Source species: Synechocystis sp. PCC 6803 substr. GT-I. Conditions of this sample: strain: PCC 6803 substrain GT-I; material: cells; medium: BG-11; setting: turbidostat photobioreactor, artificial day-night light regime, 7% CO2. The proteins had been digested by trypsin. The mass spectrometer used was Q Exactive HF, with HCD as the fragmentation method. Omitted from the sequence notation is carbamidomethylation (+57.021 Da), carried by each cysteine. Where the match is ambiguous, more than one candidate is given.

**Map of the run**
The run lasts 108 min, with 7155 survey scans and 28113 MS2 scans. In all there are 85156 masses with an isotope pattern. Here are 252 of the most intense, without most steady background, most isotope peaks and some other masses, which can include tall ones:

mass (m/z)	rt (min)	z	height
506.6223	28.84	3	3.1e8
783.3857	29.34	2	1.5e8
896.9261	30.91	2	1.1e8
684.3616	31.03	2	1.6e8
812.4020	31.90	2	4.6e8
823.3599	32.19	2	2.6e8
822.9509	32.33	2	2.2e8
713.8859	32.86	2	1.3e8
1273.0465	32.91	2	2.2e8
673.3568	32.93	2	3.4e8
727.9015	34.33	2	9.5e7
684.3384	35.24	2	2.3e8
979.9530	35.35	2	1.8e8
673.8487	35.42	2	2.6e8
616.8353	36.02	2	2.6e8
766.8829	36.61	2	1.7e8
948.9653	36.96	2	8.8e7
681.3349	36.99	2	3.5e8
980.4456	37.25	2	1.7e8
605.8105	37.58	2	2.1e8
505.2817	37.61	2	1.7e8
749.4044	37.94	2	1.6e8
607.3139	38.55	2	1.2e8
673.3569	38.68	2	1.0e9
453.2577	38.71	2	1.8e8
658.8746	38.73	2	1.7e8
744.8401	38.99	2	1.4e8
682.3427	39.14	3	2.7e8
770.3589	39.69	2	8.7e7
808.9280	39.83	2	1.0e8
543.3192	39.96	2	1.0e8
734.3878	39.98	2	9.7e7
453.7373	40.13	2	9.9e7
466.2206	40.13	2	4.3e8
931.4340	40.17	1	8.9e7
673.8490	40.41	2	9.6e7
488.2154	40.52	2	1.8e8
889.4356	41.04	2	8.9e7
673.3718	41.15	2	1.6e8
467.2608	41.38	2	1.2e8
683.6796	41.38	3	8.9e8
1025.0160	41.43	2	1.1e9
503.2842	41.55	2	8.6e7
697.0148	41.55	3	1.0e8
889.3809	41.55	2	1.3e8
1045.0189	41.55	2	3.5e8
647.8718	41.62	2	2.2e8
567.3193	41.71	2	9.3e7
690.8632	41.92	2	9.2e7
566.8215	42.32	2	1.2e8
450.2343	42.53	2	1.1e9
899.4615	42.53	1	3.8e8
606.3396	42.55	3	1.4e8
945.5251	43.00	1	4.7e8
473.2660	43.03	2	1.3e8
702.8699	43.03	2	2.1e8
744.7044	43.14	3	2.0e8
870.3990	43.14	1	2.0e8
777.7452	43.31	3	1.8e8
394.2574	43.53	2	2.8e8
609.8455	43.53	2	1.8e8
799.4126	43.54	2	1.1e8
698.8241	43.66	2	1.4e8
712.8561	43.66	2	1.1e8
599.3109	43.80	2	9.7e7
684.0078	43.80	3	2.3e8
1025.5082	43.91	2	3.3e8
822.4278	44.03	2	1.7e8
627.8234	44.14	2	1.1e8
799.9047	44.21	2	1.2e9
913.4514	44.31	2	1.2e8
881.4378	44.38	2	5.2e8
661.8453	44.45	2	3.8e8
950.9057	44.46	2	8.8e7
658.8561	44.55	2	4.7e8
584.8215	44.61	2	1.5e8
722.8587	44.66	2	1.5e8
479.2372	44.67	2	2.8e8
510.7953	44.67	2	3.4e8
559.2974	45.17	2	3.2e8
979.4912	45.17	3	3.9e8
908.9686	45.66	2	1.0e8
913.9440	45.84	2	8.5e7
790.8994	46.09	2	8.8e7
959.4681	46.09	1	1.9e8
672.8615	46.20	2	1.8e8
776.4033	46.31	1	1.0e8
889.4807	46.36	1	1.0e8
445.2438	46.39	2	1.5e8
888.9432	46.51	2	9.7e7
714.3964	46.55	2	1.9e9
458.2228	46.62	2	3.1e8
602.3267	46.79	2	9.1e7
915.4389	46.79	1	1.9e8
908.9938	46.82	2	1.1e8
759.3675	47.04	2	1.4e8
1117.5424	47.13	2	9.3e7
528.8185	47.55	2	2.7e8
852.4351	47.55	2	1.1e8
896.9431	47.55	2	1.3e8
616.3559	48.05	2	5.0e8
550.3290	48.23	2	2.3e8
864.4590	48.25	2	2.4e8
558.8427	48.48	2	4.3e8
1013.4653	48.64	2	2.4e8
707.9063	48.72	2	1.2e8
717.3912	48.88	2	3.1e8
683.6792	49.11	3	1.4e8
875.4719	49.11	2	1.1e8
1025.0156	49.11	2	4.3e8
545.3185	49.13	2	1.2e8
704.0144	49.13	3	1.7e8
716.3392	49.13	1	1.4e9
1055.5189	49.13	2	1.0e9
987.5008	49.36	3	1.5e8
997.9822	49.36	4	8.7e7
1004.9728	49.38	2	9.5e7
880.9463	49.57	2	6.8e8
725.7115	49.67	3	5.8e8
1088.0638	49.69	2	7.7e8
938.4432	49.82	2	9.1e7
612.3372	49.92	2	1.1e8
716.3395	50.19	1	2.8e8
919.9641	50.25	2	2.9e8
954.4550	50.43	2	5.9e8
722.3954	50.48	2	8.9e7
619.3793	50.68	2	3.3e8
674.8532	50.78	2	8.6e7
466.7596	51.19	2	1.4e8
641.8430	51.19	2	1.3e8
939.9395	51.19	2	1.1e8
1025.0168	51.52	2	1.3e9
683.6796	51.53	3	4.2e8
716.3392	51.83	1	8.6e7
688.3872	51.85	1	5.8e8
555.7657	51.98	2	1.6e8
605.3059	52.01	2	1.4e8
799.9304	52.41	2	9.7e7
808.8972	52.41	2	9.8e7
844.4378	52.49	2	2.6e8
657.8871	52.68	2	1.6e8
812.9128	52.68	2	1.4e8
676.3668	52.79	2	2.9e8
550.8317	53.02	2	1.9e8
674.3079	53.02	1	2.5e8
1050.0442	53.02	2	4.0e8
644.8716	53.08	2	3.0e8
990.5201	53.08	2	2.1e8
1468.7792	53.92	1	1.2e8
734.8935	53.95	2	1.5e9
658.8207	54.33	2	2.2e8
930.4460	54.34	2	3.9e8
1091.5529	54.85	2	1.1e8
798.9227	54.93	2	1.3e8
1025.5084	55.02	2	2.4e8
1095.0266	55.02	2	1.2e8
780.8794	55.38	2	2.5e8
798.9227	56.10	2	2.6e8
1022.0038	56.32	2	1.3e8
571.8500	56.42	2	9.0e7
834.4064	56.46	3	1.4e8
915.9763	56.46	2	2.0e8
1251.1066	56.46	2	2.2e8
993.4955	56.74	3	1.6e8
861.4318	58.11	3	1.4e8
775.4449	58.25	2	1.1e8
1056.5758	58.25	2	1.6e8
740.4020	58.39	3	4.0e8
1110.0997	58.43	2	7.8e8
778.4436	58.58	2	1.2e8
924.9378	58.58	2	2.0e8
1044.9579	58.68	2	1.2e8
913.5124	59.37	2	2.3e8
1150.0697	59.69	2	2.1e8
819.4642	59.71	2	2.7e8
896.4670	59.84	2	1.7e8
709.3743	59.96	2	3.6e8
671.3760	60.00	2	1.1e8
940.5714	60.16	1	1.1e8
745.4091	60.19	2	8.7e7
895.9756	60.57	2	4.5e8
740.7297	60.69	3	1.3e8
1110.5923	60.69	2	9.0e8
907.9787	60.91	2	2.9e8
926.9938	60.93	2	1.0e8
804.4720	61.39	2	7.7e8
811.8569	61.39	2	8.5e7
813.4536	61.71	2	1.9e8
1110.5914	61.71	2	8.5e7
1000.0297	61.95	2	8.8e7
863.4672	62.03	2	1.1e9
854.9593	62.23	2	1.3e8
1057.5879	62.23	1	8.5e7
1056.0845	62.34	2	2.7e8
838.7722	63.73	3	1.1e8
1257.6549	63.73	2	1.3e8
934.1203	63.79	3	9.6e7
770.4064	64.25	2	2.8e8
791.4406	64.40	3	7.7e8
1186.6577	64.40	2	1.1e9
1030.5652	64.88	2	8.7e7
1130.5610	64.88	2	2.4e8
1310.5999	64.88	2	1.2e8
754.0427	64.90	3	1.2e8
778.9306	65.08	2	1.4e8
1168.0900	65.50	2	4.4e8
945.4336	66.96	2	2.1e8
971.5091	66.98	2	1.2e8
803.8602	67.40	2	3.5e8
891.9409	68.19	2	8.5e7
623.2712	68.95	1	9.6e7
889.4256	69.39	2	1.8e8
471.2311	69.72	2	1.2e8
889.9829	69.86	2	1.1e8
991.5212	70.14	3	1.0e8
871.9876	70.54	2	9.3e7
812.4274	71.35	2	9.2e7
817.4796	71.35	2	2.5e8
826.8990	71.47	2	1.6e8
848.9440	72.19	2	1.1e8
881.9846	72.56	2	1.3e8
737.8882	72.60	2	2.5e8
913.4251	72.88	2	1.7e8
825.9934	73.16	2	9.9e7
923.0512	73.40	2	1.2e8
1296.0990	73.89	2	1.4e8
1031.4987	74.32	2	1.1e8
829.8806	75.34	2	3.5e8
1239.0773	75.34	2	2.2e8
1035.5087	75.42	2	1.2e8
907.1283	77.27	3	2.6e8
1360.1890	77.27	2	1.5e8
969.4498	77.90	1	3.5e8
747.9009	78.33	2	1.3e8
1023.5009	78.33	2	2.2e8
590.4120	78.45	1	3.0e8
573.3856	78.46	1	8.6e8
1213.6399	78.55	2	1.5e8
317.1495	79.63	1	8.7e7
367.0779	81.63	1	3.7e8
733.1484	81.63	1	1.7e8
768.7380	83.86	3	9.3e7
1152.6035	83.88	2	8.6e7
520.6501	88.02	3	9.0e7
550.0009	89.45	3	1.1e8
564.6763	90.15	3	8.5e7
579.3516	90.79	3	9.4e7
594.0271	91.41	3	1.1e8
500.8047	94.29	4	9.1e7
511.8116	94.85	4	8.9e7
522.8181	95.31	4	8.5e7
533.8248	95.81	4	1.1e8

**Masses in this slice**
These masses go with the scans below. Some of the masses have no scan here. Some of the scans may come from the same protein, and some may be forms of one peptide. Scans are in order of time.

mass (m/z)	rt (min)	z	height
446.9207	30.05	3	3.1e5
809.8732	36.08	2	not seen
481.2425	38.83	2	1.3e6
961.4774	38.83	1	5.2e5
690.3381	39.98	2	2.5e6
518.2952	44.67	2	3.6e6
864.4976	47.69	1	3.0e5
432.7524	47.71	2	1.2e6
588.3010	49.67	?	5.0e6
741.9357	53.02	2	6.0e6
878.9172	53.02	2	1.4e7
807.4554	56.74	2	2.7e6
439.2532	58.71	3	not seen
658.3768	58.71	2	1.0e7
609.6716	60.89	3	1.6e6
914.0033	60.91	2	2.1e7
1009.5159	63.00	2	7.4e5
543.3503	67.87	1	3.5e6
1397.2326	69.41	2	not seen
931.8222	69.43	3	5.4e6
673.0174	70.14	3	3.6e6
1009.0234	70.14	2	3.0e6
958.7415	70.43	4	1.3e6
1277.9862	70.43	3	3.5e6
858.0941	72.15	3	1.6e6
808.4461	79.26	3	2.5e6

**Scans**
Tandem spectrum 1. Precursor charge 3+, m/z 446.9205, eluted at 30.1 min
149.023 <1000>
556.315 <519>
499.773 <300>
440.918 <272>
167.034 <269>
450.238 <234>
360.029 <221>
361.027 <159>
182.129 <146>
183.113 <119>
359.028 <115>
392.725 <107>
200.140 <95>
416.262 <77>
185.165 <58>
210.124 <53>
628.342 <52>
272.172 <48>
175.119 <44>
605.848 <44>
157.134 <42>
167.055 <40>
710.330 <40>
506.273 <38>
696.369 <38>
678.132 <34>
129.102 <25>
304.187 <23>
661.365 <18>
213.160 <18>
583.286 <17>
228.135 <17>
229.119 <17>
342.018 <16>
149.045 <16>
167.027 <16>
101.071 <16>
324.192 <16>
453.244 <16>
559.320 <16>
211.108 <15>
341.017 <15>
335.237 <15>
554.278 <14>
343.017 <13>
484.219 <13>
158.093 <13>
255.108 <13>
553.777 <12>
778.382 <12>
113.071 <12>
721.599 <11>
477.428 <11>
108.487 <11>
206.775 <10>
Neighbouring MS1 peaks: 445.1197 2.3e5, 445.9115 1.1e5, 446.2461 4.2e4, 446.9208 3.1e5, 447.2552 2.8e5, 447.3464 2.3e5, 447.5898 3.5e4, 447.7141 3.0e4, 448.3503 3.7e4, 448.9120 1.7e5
Proposed peptide: QVLVDRPDLAGR [confident]
Peaks accounted for:
- y10 2+, 556.315
- y9 2+, 499.773
- prec-H2O 3+, 440.918
- y8 2+, 450.238
- y7 2+, 392.725
- a2, 200.140
- y4, 416.262
- VL-CO internal, 185.165
- b2-H2O, 210.124
- y6, 628.342
- y1, 175.119
- y11 2+, 605.848
- VL internal, 213.160
- b2, 228.135
- DL internal, 229.119
- a1, 101.071
- b3-NH3, 324.192
- b8-H2O 2+, 453.244
- b2-NH3, 211.108
- DRPD internal, 484.219
- y1-NH3, 158.093

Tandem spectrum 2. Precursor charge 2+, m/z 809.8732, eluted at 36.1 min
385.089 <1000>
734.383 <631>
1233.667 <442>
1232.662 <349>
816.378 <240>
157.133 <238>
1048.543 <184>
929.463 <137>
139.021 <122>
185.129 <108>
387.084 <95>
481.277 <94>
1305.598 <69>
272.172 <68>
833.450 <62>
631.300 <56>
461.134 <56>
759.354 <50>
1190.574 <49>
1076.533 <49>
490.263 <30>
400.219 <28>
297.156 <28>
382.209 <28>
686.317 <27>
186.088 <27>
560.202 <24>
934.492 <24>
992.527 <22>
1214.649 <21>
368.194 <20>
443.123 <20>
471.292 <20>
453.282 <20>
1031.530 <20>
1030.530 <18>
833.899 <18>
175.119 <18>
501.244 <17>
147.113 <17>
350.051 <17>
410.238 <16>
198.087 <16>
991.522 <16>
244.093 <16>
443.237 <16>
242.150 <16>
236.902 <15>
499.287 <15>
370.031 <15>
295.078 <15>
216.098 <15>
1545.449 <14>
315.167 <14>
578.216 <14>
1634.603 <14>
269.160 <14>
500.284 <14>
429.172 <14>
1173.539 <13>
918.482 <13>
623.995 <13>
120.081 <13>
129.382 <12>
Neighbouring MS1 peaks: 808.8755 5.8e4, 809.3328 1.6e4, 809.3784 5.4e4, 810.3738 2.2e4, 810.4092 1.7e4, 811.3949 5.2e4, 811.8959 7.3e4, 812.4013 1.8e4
Proposed peptide: GQQN(deam)NFLGQGMGNPR [confident]
Peaks accounted for:
- y8, 816.378
- y9, 929.463
- y12, 1305.598
- y2, 272.172
- y6, 631.300
- y7, 759.354
- y11, 1190.574
- y10, 1076.533
- b2, 186.088
- y1, 175.119
- y4, 443.237
- b4, 429.172
- y11-NH3, 1173.539
- imm F, 120.081

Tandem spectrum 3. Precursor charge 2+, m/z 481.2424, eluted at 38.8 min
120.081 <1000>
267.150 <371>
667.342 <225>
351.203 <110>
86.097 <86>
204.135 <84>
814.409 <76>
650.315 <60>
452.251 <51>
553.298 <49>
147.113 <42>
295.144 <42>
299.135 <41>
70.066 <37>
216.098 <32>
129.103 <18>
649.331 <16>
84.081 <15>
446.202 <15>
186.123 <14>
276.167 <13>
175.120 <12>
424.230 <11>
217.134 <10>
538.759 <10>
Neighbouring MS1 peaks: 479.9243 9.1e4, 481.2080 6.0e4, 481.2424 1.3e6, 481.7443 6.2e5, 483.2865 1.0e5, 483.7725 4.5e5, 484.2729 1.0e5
Proposed peptide: FFNTTFGK [confident]
Peaks accounted for:
- imm F, 120.081
- a2, 267.150
- y6, 667.342
- y3, 351.203
- y2, 204.135
- y7, 814.409
- y6-NH3, 650.315
- y4, 452.251
- y5, 553.298
- y1, 147.113
- b2, 295.144
- NT internal, 216.098
- y1-H2O, 129.103
- y6-H2O, 649.331
- imm K-NH3, 84.081
- y2-H2O, 186.123

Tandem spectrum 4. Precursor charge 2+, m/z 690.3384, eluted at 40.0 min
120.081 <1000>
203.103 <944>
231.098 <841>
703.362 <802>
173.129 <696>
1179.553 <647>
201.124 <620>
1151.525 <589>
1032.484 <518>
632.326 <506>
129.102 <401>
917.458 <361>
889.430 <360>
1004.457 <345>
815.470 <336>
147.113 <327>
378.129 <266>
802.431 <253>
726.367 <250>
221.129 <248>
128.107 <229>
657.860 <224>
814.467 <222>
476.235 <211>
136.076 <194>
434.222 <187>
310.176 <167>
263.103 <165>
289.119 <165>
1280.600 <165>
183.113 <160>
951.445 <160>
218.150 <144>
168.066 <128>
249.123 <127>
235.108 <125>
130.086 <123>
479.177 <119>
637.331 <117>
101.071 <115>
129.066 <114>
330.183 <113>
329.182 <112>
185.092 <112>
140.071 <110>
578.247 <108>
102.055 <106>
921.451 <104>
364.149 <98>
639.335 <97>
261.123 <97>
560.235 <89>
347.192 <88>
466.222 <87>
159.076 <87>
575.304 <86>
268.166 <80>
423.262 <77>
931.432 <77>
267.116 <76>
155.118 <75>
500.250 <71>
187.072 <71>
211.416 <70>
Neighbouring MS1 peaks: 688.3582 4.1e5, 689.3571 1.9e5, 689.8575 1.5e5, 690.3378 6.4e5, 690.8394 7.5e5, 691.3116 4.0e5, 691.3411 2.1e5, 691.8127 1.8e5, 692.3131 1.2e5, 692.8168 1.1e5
Proposed peptide: VTFDDVAGVEEAK [confident]
Peaks accounted for:
- imm F, 120.081
- y7, 703.362
- a2, 173.129
- y11, 1179.553
- b2, 201.124
- y10, 1032.484
- y6, 632.326
- y1-H2O, 129.102
- y9, 917.458
- y1, 147.113
- FDD internal, 378.129
- y8, 802.431
- TF-CO internal, 221.129
- y4, 476.235
- FD internal, 263.103
- y12, 1280.600
- b2-H2O, 183.113
- y2, 218.150
- TF internal, 249.123
- FD-CO internal, 235.108
- y1-NH3, 130.086
- TFDD internal, 479.177
- AG-CO internal, 101.071
- AG internal, 129.066
- b3-H2O, 330.183
- y3-H2O, 329.182
- b5, 578.247
- imm E, 102.055
- TFD internal, 364.149
- b5-H2O, 560.235
- y3, 347.192
- y5, 575.304
Another precursor seems to contribute: TEFDYSSEIYK, charge 2, m/z 691.31; its peaks: b2 231.098, y2 310.176, y3 423.262, y5 639.335, y6 726.367, y7 889.430, y8 1004.457, y9 1151.525

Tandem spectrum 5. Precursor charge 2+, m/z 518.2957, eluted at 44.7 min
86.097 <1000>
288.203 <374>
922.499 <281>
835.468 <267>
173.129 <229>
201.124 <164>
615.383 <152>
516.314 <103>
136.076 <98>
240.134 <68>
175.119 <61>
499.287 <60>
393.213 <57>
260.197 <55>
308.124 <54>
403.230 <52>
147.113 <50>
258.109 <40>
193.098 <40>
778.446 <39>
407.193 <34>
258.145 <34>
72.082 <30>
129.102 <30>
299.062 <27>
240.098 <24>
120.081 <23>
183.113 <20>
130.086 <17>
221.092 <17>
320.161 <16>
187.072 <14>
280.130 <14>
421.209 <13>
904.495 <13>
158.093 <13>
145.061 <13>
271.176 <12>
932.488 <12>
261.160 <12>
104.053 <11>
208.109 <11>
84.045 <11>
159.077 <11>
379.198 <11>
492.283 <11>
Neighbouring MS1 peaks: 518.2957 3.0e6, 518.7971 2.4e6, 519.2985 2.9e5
Proposed peptide: ISGYVLDLR [confident]
Peaks accounted for:
- imm L/I, 86.097
- y2, 288.203
- y8, 922.499
- y7, 835.468
- a2, 173.129
- b2, 201.124
- y5, 615.383
- y4, 516.314
- imm Y, 136.076
- b3-H2O, 240.134
- y1, 175.119
- y4-NH3, 499.287
- a4, 393.213
- SGY internal, 308.124
- y3, 403.230
- GY-CO internal, 193.098
- y6, 778.446
- SGYV internal, 407.193
- b3, 258.145
- imm V, 72.082
- b2-H2O, 183.113
- GY internal, 221.092
- GYV internal, 320.161
- b4, 421.209
- y8-H2O, 904.495
- y1-NH3, 158.093
- SG internal, 145.061
- y2-NH3, 271.176

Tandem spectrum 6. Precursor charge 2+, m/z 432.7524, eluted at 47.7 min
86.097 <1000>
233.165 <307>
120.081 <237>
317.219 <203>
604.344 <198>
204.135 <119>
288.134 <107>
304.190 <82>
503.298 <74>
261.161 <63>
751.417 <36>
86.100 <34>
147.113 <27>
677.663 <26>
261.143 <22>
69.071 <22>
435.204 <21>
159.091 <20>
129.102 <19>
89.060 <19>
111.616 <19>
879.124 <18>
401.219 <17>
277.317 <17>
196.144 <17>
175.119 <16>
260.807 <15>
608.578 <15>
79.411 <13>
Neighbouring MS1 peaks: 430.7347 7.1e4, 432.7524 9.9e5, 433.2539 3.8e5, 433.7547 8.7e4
Proposed peptide: IFTWLGK [confident]
Peaks accounted for:
- imm L/I, 86.097
- a2, 233.165
- imm F, 120.081
- y3, 317.219
- y5, 604.344
- y2, 204.135
- TW internal, 288.134
- y4, 503.298
- b2, 261.161
- y6, 751.417
- y1, 147.113
- FTW internal, 435.204
- imm W, 159.091
- y1-H2O, 129.102
- TWL internal, 401.219

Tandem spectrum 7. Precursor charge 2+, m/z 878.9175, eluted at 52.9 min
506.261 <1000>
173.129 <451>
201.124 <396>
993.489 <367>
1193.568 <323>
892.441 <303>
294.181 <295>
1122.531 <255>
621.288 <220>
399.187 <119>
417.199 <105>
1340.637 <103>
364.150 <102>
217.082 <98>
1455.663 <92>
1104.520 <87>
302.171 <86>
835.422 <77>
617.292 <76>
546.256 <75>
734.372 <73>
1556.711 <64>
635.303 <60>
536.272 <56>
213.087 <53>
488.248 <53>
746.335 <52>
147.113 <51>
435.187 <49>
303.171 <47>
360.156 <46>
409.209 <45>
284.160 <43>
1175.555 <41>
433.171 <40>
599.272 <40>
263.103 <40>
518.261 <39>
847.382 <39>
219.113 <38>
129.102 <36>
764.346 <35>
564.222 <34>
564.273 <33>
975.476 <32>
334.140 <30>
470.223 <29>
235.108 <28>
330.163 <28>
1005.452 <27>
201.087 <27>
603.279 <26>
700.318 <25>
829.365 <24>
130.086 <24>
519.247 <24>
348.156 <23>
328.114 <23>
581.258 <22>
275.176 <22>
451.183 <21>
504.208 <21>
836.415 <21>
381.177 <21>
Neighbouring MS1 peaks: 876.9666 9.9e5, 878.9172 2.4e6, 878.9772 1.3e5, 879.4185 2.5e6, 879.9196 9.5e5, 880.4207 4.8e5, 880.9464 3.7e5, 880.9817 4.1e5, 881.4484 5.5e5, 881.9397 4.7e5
Proposed peptide: SLTDFAETGTIDPDFK [confident]
Peaks accounted for:
- y4, 506.261
- a2, 173.129
- b2, 201.124
- y9, 993.489
- y11, 1193.568
- y8, 892.441
- y2, 294.181
- y10, 1122.531
- y5, 621.288
- b4-H2O, 399.187
- b4, 417.199
- y12, 1340.637
- TDF internal, 364.150
- TD internal, 217.082
- y13, 1455.663
- y10-H2O, 1104.520
- b3, 302.171
- y7, 835.422
- b6-H2O, 617.292
- b5-H2O, 546.256
- y6, 734.372
- y14, 1556.711
- b6, 635.303
- DP internal, 213.087
- y4-H2O, 488.248
- b7-H2O, 746.335
- y1, 147.113
- TDFA internal, 435.187
- PDF internal, 360.156
- y3, 409.209
- b3-H2O, 284.160
- y11-H2O, 1175.555
- DF internal, 263.103
- b8-H2O, 847.382
- FA internal, 219.113
- y1-H2O, 129.102
- b7, 764.346
- y9-H2O, 975.476
- DFA internal, 334.140
- DF-CO internal, 235.108
- LTD internal, 330.163
- b10-H2O, 1005.452
- AE internal, 201.087
- y5-H2O, 603.279
- y1-NH3, 130.086
- FAE internal, 348.156
- DPD internal, 328.114

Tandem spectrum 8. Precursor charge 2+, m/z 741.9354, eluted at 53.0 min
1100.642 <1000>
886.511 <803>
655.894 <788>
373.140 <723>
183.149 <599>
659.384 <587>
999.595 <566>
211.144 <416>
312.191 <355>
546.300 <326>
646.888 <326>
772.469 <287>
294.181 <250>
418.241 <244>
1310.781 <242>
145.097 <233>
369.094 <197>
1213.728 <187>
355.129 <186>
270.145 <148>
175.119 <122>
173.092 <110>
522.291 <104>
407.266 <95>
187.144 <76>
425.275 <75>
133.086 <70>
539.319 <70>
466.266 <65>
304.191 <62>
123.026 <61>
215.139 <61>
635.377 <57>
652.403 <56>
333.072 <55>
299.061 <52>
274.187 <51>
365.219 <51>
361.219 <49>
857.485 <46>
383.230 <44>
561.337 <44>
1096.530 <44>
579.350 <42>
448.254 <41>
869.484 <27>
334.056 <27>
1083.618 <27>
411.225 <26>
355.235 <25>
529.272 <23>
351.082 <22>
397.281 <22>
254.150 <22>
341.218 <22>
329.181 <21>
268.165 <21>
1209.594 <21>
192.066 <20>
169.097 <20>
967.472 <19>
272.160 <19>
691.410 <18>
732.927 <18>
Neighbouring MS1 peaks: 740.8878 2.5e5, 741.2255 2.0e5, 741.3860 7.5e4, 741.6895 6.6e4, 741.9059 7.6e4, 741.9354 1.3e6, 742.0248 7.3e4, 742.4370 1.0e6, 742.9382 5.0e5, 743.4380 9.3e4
Proposed peptide: TAPLTLNLLQGSVR [confident]
Peaks accounted for:
- y10, 1100.642
- y8, 886.511
- y12 2+, 655.894
- PL-CO internal, 183.149
- y6, 659.384
- y9, 999.595
- PL internal, 211.144
- PLT internal, 312.191
- y5, 546.300
- y12-H2O 2+, 646.888
- y7, 772.469
- PLT-H2O internal, 294.181
- y4, 418.241
- y12, 1310.781
- a2, 145.097
- y11, 1213.728
- b3, 270.145
- y1, 175.119
- b2, 173.092
- LT-CO internal, 187.144
- PLTL internal, 425.275
- PLTLN internal, 539.319
- b5-H2O, 466.266
- LT internal, 215.139
- PLTLNL internal, 652.403
- y2, 274.187
- b4-H2O, 365.219
- y3, 361.219
- b4, 383.230
- b6-H2O, 579.350
- y8-NH3, 869.484
- y10-NH3, 1083.618
- a4, 355.235
- y5-NH3, 529.272
- LNL internal, 341.218
- TLN internal, 329.181
- AP internal, 169.097
- y13 2+, 691.410
- prec-H2O 2+, 732.927

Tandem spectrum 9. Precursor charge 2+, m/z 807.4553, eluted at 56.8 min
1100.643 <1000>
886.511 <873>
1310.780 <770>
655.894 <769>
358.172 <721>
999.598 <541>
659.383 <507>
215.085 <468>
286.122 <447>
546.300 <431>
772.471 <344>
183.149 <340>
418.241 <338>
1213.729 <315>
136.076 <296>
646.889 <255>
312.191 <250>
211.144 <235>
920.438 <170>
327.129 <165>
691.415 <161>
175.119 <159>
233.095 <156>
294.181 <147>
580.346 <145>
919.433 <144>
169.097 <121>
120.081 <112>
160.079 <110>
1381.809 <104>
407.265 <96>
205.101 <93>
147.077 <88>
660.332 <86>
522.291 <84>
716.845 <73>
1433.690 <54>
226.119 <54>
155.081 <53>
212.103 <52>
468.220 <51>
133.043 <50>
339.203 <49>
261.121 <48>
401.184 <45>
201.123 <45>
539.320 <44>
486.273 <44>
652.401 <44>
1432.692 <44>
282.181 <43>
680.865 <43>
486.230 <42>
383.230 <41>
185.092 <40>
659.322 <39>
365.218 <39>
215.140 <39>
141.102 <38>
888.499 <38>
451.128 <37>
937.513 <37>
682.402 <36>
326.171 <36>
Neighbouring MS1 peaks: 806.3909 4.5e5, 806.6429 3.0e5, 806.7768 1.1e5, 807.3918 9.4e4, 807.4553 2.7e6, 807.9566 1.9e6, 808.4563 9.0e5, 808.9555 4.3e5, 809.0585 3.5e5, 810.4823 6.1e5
Against scan 8, this peptide measures about 131.04 Da heavier. Shared peaks include that scan's y7, y8, y9, y10, y11, y12, y12 2+ and y13 2+. Moved by the same mass: that scan's b3 to 401.184 (b4 here).
Proposed peptide: MTAPLTLNLLQGSVR [confident]
Peaks accounted for:
- y10, 1100.643
- y8, 886.511
- y12, 1310.780
- y12 2+, 655.894
- y9, 999.598
- y6, 659.383
- b2-H2O, 215.085
- b3-H2O, 286.122
- y5, 546.300
- y7, 772.471
- PL-CO internal, 183.149
- y4, 418.241
- y11, 1213.729
- y12-H2O 2+, 646.889
- PLT internal, 312.191
- PL internal, 211.144
- y13 2+, 691.415
- y1, 175.119
- b2, 233.095
- PLT-H2O internal, 294.181
- AP internal, 169.097
- y13, 1381.809
- a2, 205.101
- b4, 401.184
- PLTLN internal, 539.320
- PLTLNL internal, 652.401
- APL internal, 282.181
- TAPL internal, 383.230
- LT internal, 215.140
- AP-CO internal, 141.102
- b9-H2O, 937.513
- y13-H2O 2+, 682.402

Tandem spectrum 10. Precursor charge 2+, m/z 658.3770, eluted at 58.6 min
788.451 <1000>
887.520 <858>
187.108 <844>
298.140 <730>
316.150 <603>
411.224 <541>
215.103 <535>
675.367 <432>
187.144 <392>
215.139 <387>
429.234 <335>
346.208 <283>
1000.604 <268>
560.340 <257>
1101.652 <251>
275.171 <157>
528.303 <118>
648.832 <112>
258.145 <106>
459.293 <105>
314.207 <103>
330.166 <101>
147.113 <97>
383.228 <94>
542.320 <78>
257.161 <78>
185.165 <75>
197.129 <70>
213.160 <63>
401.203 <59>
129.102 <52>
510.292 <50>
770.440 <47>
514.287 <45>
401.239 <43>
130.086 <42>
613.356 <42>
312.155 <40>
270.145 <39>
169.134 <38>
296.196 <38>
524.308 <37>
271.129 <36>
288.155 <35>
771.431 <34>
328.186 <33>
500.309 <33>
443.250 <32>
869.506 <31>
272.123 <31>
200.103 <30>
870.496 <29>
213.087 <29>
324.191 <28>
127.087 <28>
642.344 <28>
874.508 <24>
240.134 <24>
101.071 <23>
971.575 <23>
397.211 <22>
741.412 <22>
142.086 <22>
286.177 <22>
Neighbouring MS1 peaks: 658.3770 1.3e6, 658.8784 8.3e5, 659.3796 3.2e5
Proposed peptide: DVTLVLDTLAQK [confident]
Peaks accounted for:
- y7, 788.451
- y8, 887.520
- a2, 187.108
- b3-H2O, 298.140
- b3, 316.150
- b4-H2O, 411.224
- b2, 215.103
- y6, 675.367
- TL-CO internal, 187.144
- TL internal, 215.139
- b4, 429.234
- y3, 346.208
- y9, 1000.604
- y5, 560.340
- y10, 1101.652
- y2, 275.171
- b5, 528.303
- y2-NH3, 258.145
- y4, 459.293
- VTL internal, 314.207
- LDT internal, 330.166
- y1, 147.113
- y2-H2O, 257.161
- LV-CO internal, 185.165
- TL-H2O internal, 197.129
- LV internal, 213.160
- DTLA internal, 401.203
- y1-H2O, 129.102
- b5-H2O, 510.292
- y7-H2O, 770.440
- a4, 401.239
- y1-NH3, 130.086
- LDT-H2O internal, 312.155
- VTL-H2O internal, 296.196
- a3, 288.155
- y7-NH3, 771.431
- VLD internal, 328.186
- a5, 500.309
- LDTL internal, 443.250
- y8-H2O, 869.506
- AQ internal, 200.103
- y8-NH3, 870.496
- imm Q, 101.071
- TLA internal, 286.177

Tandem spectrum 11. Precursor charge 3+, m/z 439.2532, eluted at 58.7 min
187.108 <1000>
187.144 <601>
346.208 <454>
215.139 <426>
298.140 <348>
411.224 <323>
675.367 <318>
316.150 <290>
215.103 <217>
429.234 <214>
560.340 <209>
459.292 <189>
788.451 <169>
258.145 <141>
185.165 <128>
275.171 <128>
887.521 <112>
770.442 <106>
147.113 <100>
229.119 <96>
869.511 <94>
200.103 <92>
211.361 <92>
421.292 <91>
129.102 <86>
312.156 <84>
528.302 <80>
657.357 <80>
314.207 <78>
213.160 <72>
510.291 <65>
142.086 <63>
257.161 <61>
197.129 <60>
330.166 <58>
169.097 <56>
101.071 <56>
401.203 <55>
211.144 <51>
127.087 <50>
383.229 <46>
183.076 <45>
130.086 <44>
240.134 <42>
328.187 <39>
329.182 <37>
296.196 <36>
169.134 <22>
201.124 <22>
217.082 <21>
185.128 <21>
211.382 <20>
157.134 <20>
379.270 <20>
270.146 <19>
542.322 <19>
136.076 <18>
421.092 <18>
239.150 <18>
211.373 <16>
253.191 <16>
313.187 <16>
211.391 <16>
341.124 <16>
The same neutral mass as scan 10, at another charge and at about the same time. The peaks in common include scan 10's y1, y2, y3, y4, y5, y6, y7 and y8.
Proposed peptide: DVTLVLDTLAQK [confident]
Peaks accounted for:
- a2, 187.108
- TL-CO internal, 187.144
- y3, 346.208
- TL internal, 215.139
- b3-H2O, 298.140
- b4-H2O, 411.224
- y6, 675.367
- b3, 316.150
- b2, 215.103
- b4, 429.234
- y5, 560.340
- y4, 459.292
- y7, 788.451
- y2-NH3, 258.145
- LV-CO internal, 185.165
- y2, 275.171
- y8, 887.521
- y7-H2O, 770.442
- y1, 147.113
- LD internal, 229.119
- y8-H2O, 869.511
- AQ internal, 200.103
- y1-H2O, 129.102
- LDT-H2O internal, 312.156
- b5, 528.302
- y6-H2O, 657.357
- VTL internal, 314.207
- LV internal, 213.160
- b5-H2O, 510.291
- y2-H2O, 257.161
- TL-H2O internal, 197.129
- LDT internal, 330.166
- imm Q, 101.071
- DTLA internal, 401.203
- y1-NH3, 130.086
- VLD internal, 328.187
- y3-NH3, 329.182
- VTL-H2O internal, 296.196
- VT internal, 201.124
- DT internal, 217.082
- LA internal, 185.128
- LA-CO internal, 157.134
- LAQ internal, 313.187

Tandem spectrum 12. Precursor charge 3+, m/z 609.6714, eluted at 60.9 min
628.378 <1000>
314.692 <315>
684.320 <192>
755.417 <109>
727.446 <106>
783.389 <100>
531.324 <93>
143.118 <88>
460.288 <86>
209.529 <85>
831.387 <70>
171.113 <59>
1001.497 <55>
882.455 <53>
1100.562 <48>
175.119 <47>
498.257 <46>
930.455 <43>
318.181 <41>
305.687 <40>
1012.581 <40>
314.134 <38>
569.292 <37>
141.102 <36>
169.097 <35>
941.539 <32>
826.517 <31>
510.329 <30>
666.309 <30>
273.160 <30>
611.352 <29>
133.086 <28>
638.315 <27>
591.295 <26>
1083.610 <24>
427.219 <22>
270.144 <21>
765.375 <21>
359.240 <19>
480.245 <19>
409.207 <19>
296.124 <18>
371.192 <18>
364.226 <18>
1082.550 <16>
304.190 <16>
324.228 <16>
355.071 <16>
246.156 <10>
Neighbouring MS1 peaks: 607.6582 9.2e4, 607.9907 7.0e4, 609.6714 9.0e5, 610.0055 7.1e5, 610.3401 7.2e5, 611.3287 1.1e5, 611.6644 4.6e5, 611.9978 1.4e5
Proposed peptide: unidentified

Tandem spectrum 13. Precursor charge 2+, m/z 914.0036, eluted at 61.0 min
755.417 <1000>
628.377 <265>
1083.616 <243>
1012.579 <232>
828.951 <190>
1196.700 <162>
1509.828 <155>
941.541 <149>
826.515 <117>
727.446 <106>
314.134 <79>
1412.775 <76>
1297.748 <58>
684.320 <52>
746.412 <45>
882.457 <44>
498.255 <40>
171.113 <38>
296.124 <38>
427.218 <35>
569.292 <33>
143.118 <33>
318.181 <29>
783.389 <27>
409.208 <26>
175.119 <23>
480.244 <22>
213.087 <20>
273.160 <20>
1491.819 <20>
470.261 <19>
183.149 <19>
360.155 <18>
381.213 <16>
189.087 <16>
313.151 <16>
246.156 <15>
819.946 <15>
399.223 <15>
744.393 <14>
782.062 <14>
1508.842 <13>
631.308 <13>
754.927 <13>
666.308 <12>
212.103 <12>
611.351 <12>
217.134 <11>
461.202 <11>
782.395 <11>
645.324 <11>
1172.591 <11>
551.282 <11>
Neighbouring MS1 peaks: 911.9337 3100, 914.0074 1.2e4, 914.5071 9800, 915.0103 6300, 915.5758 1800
Proposed peptide: no reliable match
Some peaks fit a peptide that may have been co-isolated: GIFPNTLAADVVPATIAR, charge 2, m/z 913.51; its peaks: b2 171.113, y1 175.119, y2 246.156, b3 318.181, y6 628.377, y7 727.446, y8 826.515, y9 941.541, y10 1012.579, y11 1083.616, y12 1196.700, y13 1297.748, y15 1508.842

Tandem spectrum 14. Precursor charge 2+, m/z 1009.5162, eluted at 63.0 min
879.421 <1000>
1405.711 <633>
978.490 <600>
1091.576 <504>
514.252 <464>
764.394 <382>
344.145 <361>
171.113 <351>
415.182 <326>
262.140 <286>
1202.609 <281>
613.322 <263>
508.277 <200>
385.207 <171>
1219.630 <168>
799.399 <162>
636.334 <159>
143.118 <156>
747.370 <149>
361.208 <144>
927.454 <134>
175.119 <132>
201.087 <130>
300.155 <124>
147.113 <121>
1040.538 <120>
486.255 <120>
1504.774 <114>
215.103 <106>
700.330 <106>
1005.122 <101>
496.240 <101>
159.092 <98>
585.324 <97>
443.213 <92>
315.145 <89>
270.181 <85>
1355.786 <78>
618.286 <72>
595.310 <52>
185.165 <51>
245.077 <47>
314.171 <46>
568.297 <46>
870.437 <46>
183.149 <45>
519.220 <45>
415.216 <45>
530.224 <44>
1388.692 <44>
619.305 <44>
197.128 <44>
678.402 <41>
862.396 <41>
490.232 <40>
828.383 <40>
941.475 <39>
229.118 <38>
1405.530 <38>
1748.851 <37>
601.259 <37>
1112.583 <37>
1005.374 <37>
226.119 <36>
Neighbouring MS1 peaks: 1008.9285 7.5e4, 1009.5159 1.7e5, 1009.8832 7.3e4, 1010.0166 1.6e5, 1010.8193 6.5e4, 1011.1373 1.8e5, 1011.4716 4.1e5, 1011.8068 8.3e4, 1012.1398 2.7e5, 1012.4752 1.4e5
Proposed peptide: AVVDEVWQLVN(deam)QQFVDK [confident]
Peaks accounted for:
- y7, 879.421
- y11, 1405.711
- y8, 978.490
- y9, 1091.576
- b5, 514.252
- y6, 764.394
- VDE internal, 344.145
- b2, 171.113
- y2, 262.140
- y10-NH3, 1202.609
- b6, 613.322
- y4, 508.277
- b4, 385.207
- y10, 1219.630
- b7, 799.399
- y5, 636.334
- a2, 143.118
- y6-NH3, 747.370
- y3, 361.208
- b8, 927.454
- y1, 147.113
- b9, 1040.538
- a5, 486.255
- y12, 1504.774
- VD internal, 215.103
- b5-H2O, 496.240
- imm W, 159.092
- a6, 585.324
- VVDE internal, 443.213
- WQ internal, 315.145
- b3, 270.181
- b6-H2O, 595.310
- DE internal, 245.077
- VVD internal, 314.171
- N(deam)QQF internal, 519.220
- DEVW internal, 530.224
- y11-NH3, 1388.692
- y5-NH3, 619.305
- y7-NH3, 862.396
- QFVD internal, 490.232
- EV internal, 229.118
- y14, 1748.851

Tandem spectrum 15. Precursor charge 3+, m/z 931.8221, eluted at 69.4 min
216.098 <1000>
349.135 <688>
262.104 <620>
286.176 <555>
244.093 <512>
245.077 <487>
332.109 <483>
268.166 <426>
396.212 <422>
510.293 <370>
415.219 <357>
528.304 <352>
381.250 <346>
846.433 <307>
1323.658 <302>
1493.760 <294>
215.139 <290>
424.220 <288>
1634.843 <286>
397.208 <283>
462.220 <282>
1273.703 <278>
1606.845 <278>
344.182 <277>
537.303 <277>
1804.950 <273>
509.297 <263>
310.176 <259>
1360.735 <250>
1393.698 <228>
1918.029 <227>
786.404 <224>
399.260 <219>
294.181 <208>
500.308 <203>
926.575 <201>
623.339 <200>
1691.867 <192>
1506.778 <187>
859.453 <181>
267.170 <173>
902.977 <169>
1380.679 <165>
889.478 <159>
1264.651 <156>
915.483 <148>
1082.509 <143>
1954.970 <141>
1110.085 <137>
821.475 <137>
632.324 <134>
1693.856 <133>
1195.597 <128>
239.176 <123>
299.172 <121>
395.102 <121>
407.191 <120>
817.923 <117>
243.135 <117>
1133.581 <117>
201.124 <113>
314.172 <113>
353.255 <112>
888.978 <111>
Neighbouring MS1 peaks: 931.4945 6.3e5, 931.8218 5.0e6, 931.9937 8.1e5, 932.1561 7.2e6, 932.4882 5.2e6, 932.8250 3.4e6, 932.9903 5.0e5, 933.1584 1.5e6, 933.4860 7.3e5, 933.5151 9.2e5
Proposed peptide: ALTLEPTLPEAQERLEELQGLLSQD [fairly confident]
Peaks accounted for:
- y3, 349.135
- y2, 262.104
- b3, 286.176
- y2-H2O, 244.093
- y2-NH3, 245.077
- y3-NH3, 332.109
- b3-H2O, 268.166
- b5-H2O, 510.293
- b5, 528.304
- b4-H2O, 381.250
- y4, 462.220
- TLE internal, 344.182
- b4, 399.260
- a5, 500.308
- y17, 1954.970
- b20 2+, 1110.085
- b8-H2O, 821.475
- y6, 632.324
- LQG internal, 299.172
- y20 2+, 1133.581

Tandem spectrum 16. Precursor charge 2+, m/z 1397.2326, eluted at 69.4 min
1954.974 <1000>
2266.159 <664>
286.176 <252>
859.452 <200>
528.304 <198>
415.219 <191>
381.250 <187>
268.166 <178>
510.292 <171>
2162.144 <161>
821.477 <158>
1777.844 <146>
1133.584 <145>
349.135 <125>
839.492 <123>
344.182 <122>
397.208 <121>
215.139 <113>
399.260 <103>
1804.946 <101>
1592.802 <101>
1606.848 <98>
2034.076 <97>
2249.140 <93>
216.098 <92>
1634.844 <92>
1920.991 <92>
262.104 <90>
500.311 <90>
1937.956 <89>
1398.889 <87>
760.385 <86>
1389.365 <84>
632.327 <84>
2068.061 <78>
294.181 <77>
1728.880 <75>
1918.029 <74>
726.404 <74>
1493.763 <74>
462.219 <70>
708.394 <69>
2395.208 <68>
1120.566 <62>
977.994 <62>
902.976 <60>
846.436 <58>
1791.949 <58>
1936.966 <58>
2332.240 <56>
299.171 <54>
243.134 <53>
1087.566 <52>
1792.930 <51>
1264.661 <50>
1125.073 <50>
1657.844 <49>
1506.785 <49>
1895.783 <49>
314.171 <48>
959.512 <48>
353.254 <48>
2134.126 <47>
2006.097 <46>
Same neutral mass as scan 15, in a different charge state and at about the same time. Shared peaks include that scan's b4, b5, y2, y3, y4, y6, y17 and y20 2+.
Proposed peptide: ALTLEPTLPEAQERLEELQGLLSQD [confident]
Peaks accounted for:
- y17, 1954.974
- y20, 2266.159
- b3, 286.176
- b5, 528.304
- b4-H2O, 381.250
- b3-H2O, 268.166
- b5-H2O, 510.292
- b19, 2162.144
- b8-H2O, 821.477
- y20 2+, 1133.584
- y3, 349.135
- b8, 839.492
- TLE internal, 344.182
- LT internal, 215.139
- b4, 399.260
- b18, 2034.076
- y20-NH3, 2249.140
- SQ internal, 216.098
- b17, 1920.991
- y2, 262.104
- a5, 500.311
- y17-NH3, 1937.956
- y7, 760.385
- y6, 632.327
- y18, 2068.061
- y15, 1728.880
- b7, 726.404
- y4, 462.219
- b7-H2O, 708.394
- y21, 2395.208
- y17 2+, 977.994
- b16, 1791.949
- y17-H2O, 1936.966
- b21, 2332.240
- LQG internal, 299.171
- LE internal, 243.134
- y20-NH3 2+, 1125.073
- y14, 1657.844

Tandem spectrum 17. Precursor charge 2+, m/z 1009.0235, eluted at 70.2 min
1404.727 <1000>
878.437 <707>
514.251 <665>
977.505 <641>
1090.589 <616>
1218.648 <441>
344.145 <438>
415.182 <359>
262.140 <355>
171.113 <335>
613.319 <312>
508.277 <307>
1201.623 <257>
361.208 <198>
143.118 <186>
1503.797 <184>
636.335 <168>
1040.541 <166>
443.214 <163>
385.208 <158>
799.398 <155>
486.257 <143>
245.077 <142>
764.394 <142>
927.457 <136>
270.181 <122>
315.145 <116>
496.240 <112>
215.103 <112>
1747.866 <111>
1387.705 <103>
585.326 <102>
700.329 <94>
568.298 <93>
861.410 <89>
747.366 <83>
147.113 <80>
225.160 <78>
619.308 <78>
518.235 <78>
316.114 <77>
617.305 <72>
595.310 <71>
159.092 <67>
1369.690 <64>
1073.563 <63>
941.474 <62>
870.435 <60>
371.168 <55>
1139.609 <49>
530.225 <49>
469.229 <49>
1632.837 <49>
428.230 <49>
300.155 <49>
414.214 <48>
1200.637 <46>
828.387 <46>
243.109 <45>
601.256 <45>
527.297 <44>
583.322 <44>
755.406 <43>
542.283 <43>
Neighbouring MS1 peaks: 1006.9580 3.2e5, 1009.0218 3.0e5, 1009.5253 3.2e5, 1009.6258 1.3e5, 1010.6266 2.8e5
Against scan 14, this peptide measures about 0.99 Da lighter. Shared peaks include scan 14's b8, b9, y1, y2, y3, y4, y5 and y6. Shifted by that mass: that scan's y7 to 878.437, y8 to 977.505, y9 to 1090.589, y10 to 1218.648, y11 to 1404.727.
Proposed peptide: AVVDEVWQLVNQQFVDK [confident]
Peaks accounted for:
- y11, 1404.727
- y7, 878.437
- b5, 514.251
- y8, 977.505
- y9, 1090.589
- y10, 1218.648
- VDE internal, 344.145
- y2, 262.140
- b2, 171.113
- b6, 613.319
- y4, 508.277
- y10-NH3, 1201.623
- y3, 361.208
- a2, 143.118
- y12, 1503.797
- y5, 636.335
- b9, 1040.541
- VVDE internal, 443.214
- b4, 385.208
- b7, 799.398
- a5, 486.257
- DE internal, 245.077
- y6, 764.394
- b8, 927.457
- b3, 270.181
- WQ internal, 315.145
- b5-H2O, 496.240
- VD internal, 215.103
- y14, 1747.866
- y11-NH3, 1387.705
- a6, 585.326
- y7-NH3, 861.410
- y6-NH3, 747.366
- y1, 147.113
- y5-NH3, 619.308
- NQQF internal, 518.235
- b6-H2O, 595.310
- imm W, 159.092
- y9-NH3, 1073.563
- NQQ internal, 371.168
- b10, 1139.609
- DEVW internal, 530.225
- y13, 1632.837
- WQL internal, 428.230
- VWQ internal, 414.214
- y10-H2O, 1200.637
- NQ internal, 243.109
- VWQL internal, 527.297

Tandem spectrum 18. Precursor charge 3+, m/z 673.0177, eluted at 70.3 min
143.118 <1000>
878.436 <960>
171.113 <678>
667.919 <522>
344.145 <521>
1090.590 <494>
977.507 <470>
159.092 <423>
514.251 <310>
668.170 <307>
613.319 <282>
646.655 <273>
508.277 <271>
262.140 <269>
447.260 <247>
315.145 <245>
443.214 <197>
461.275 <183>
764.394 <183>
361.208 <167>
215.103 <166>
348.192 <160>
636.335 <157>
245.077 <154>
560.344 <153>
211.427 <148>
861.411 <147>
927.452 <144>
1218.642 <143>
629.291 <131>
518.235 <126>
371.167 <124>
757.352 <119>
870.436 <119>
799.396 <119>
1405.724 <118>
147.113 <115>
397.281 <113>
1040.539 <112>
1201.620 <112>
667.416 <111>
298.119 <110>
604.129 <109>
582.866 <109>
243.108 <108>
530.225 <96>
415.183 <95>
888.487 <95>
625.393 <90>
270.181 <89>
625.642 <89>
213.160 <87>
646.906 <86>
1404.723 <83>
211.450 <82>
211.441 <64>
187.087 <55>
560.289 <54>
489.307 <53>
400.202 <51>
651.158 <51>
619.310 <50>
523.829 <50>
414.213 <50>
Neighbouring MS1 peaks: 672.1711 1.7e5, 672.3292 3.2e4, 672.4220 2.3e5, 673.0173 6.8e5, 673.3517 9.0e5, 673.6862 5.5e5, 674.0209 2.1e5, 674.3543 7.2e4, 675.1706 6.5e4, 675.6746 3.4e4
The same neutral mass as scan 17, in a different charge state and at about the same time. The peaks in common include scan 17's y4, y5, y6, y7, y8, y9, y10 and y11.
Proposed peptide: AVVDEVWQLVNQQFVDK [confident]
Peaks accounted for:
- a2, 143.118
- y7, 878.436
- b2, 171.113
- VDE internal, 344.145
- y9, 1090.590
- y8, 977.507
- imm W, 159.092
- b5, 514.251
- b6, 613.319
- y4, 508.277
- y2, 262.140
- WQ internal, 315.145
- VVDE internal, 443.214
- y6, 764.394
- y3, 361.208
- VD internal, 215.103
- y5, 636.335
- DE internal, 245.077
- y7-NH3, 861.411
- b8, 927.452
- y10, 1218.642
- NQQF internal, 518.235
- NQQ internal, 371.167
- b7, 799.396
- y11 13C, 1405.724
- y1, 147.113
- b9, 1040.539
- y10-NH3, 1201.620
- NQ internal, 243.108
- DEVW internal, 530.225
- b3, 270.181
- LV internal, 213.160
- y11, 1404.723
- y5-NH3, 619.310
- VWQ internal, 414.213

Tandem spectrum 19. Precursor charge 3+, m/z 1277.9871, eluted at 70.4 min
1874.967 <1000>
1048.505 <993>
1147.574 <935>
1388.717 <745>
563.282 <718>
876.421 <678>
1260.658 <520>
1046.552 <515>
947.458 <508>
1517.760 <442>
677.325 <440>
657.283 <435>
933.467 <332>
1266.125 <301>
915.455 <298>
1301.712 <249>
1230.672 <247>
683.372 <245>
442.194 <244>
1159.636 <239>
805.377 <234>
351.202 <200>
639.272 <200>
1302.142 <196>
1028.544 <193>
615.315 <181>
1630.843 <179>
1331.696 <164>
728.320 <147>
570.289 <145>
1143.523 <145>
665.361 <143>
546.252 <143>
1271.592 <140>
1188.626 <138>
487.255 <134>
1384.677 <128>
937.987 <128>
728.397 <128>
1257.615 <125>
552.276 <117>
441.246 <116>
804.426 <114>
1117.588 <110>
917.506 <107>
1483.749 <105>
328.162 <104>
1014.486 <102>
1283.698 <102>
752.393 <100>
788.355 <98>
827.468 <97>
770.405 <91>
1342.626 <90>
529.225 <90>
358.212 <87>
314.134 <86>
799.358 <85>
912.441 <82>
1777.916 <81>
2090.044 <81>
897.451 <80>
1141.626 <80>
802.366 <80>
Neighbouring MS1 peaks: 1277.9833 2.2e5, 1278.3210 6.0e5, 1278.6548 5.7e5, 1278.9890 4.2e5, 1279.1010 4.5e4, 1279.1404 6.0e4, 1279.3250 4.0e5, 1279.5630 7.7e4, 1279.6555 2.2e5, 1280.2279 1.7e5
Proposed peptide: EIAQQLSYIIAAPTDQSQPFLEGAIVTAAQNPDGFK [confident]
Peaks accounted for:
- y18, 1874.967
- y10, 1048.505
- y11, 1147.574
- y14, 1388.717
- y5, 563.282
- y8, 876.421
- y12, 1260.658
- b9, 1046.552
- y9, 947.458
- y15, 1517.760
- y6, 677.325
- PTDQSQ internal, 657.283
- b8, 933.467
- y24 2+, 1266.125
- b8-H2O, 915.455
- b12, 1301.712
- b11, 1230.672
- b6, 683.372
- PTDQ internal, 442.194
- b10, 1159.636
- y7, 805.377
- y3, 351.202
- b9-H2O, 1028.544
- PFLEGA internal, 615.315
- y16, 1630.843
- y13, 1331.696
- b5, 570.289
- b6-H2O, 665.361
- y5-NH3, 546.252
- PFLE internal, 487.255
- y18 2+, 937.987
- y24-NH3 2+, 1257.615
- b5-H2O, 552.276
- IAQQ internal, 441.246
- AQQ internal, 328.162
- b12-H2O, 1283.698
- b7-H2O, 752.393
- y7-NH3, 788.355
- b7, 770.405
- PTDQS internal, 529.225
- PFL internal, 358.212
- PTD internal, 314.134
- y17, 1777.916
- y20, 2090.044
- b10-H2O, 1141.626

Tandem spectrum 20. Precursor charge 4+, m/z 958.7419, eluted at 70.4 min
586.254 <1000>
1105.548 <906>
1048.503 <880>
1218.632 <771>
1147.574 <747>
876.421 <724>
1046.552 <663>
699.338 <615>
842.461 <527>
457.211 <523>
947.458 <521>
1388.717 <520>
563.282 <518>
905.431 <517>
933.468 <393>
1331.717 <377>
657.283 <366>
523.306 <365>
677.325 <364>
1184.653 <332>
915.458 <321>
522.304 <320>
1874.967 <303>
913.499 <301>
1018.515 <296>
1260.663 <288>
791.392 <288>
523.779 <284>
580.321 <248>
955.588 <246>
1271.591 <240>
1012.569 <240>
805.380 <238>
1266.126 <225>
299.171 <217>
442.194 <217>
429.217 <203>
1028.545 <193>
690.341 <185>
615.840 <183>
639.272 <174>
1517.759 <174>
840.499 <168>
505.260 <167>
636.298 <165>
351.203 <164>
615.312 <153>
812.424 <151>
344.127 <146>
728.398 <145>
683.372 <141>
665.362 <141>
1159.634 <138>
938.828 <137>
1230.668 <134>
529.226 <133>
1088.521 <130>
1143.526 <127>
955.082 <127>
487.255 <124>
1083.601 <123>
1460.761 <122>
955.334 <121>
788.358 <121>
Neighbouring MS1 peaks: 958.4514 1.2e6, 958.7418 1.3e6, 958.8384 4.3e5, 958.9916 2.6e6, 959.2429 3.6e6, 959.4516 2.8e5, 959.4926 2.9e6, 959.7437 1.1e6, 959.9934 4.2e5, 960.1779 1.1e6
The same neutral mass as scan 19, at another charge and at about the same time. The peaks in common include scan 19's y9, y10, y11, y12, y14, y15, y18 and y24 2+.
Proposed peptide: EIAQQLSYIIAAPTDQSQPFLEGAIVTAAQNPDGFK [confident]
Peaks accounted for:
- y10, 1048.503
- y11, 1147.574
- y8, 876.421
- b9, 1046.552
- y9, 947.458
- y14, 1388.717
- y5, 563.282
- b8, 933.468
- PTDQSQ internal, 657.283
- y6, 677.325
- b8-H2O, 915.458
- y18, 1874.967
- y12, 1260.663
- y7, 805.380
- y24 2+, 1266.126
- PTDQ internal, 442.194
- b9-H2O, 1028.545
- y15, 1517.759
- y3, 351.203
- PFLEGA internal, 615.312
- b6, 683.372
- b6-H2O, 665.362
- b10, 1159.634
- b11, 1230.668
- PTDQS internal, 529.226
- PFLE internal, 487.255
- y7-NH3, 788.358

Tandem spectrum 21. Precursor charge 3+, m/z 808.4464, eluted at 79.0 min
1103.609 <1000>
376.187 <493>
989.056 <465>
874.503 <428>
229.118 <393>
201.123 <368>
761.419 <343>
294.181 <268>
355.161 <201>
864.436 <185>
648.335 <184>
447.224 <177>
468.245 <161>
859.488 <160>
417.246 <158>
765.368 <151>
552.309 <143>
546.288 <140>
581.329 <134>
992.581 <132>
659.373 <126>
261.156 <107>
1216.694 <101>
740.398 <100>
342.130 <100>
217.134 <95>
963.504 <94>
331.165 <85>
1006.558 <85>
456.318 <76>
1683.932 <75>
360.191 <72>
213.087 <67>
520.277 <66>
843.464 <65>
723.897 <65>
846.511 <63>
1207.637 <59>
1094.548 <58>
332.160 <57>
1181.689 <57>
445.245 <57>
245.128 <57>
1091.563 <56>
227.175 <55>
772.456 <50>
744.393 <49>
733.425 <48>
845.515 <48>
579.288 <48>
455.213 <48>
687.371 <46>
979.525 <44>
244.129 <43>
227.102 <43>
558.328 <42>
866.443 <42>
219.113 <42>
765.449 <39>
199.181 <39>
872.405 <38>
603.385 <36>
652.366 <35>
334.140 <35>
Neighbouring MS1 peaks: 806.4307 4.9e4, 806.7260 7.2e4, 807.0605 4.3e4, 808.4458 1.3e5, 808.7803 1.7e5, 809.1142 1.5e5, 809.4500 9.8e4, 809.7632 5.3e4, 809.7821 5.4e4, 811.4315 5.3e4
Proposed peptide: DIFAPPVPEQIIPFSLIEGVNK [confident]
Peaks accounted for:
- y10, 1103.609
- b3, 376.187
- y18 2+, 989.056
- b2, 229.118
- a2, 201.123
- PPV internal, 294.181
- PEQ internal, 355.161
- PPVPEQ internal, 648.335
- b4, 447.224
- PEQI internal, 468.245
- y8, 859.488
- y4, 417.246
- y10 2+, 552.309
- y5, 546.288
- PEQII internal, 581.329
- y6, 659.373
- y2, 261.156
- y11, 1216.694
- b7, 740.398
- PF-CO internal, 217.134
- y9, 1006.558
- y15, 1683.932
- PPVPE internal, 520.277
- b11, 1207.637
- b10, 1094.548
- PFS internal, 332.160
- IPFS internal, 445.245
- PF internal, 245.128
- II internal, 227.175
- y7, 772.456
- PFSLIE internal, 687.371
- y2-NH3, 244.129
- PE internal, 227.102
- PFSLI internal, 558.328
- FA internal, 219.113
- II-CO internal, 199.181
Another precursor seems to contribute: GIPDEIFELFPVLK, charge 2, m/z 808.95; its peaks: y4 456.318, y5 603.385, y7 845.515, y8 992.581

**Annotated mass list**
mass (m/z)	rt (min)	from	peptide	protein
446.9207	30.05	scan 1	QVLVDRPDLAGR	ftsH4
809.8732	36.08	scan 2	GQQN(deam)NFLGQGMGNPR	ftsH4
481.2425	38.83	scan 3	FFNTTFGK	Slr1944 protein (P74506)
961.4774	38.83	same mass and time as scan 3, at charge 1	FFNTTFGK	Slr1944 protein (P74506)
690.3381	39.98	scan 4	VTFDDVAGVEEAK	ftsH4
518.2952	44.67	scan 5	ISGYVLDLR	ctpB
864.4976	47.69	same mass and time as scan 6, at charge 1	IFTWLGK	Slr1944 protein (P74506)
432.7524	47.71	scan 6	IFTWLGK	Slr1944 protein (P74506)
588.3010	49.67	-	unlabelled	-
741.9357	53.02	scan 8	TAPLTLNLLQGSVR	Slr1533 protein (P74219)
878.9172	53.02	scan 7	SLTDFAETGTIDPDFK	Slr1944 protein (P74506)
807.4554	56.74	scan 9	MTAPLTLNLLQGSVR	Slr1533 protein (P74219)
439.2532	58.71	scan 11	DVTLVLDTLAQK	Slr1944 protein (P74506)
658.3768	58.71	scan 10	DVTLVLDTLAQK	Slr1944 protein (P74506)
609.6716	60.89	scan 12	unlabelled	-
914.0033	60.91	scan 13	unlabelled	-
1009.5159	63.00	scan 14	AVVDEVWQLVN(deam)QQFVDK	ctpB
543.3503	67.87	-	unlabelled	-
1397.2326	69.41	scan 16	ALTLEPTLPEAQERLEELQGLLSQD	Sll1628 protein (P73719)
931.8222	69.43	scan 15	ALTLEPTLPEAQERLEELQGLLSQD	Sll1628 protein (P73719)
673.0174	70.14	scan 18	AVVDEVWQLVNQQFVDK	ctpB
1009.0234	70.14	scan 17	AVVDEVWQLVNQQFVDK	ctpB
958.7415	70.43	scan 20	EIAQQLSYIIAAPTDQSQPFLEGAIVTAAQNPDGFK	Slr1944 protein (P74506)
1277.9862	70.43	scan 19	EIAQQLSYIIAAPTDQSQPFLEGAIVTAAQNPDGFK	Slr1944 protein (P74506)
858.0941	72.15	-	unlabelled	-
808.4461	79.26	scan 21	DIFAPPVPEQIIPFSLIEGVNK	Slr1944 protein (P74506)

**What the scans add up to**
- Scans 1, 2 and 4: 3 peptides of ATP-dependent zinc metalloprotease FtsH 4 (ftsH4, P73437). These scans cover residues 171-183, 340-351 and 544-558 of its 628 residues.
- Scans 3, 6, 7, 10, 11, 19, 20 and 21: 6 peptides of Slr1944 protein (slr1944, P74506). These scans cover residues 47-62, 94-137, 174-180, 299-310 and 425-446 of its 538 residues.
- Scans 5, 14, 17 and 18: 2 peptides of Carboxyl-terminal-processing protease (ctpB, P75023). These scans cover residues 65-81 and 273-281 of its 462 residues.
- Scans 8 and 9: 2 peptides of Slr1533 protein (slr1533, P74219). These scans cover residues 1-15 of its 115 residues.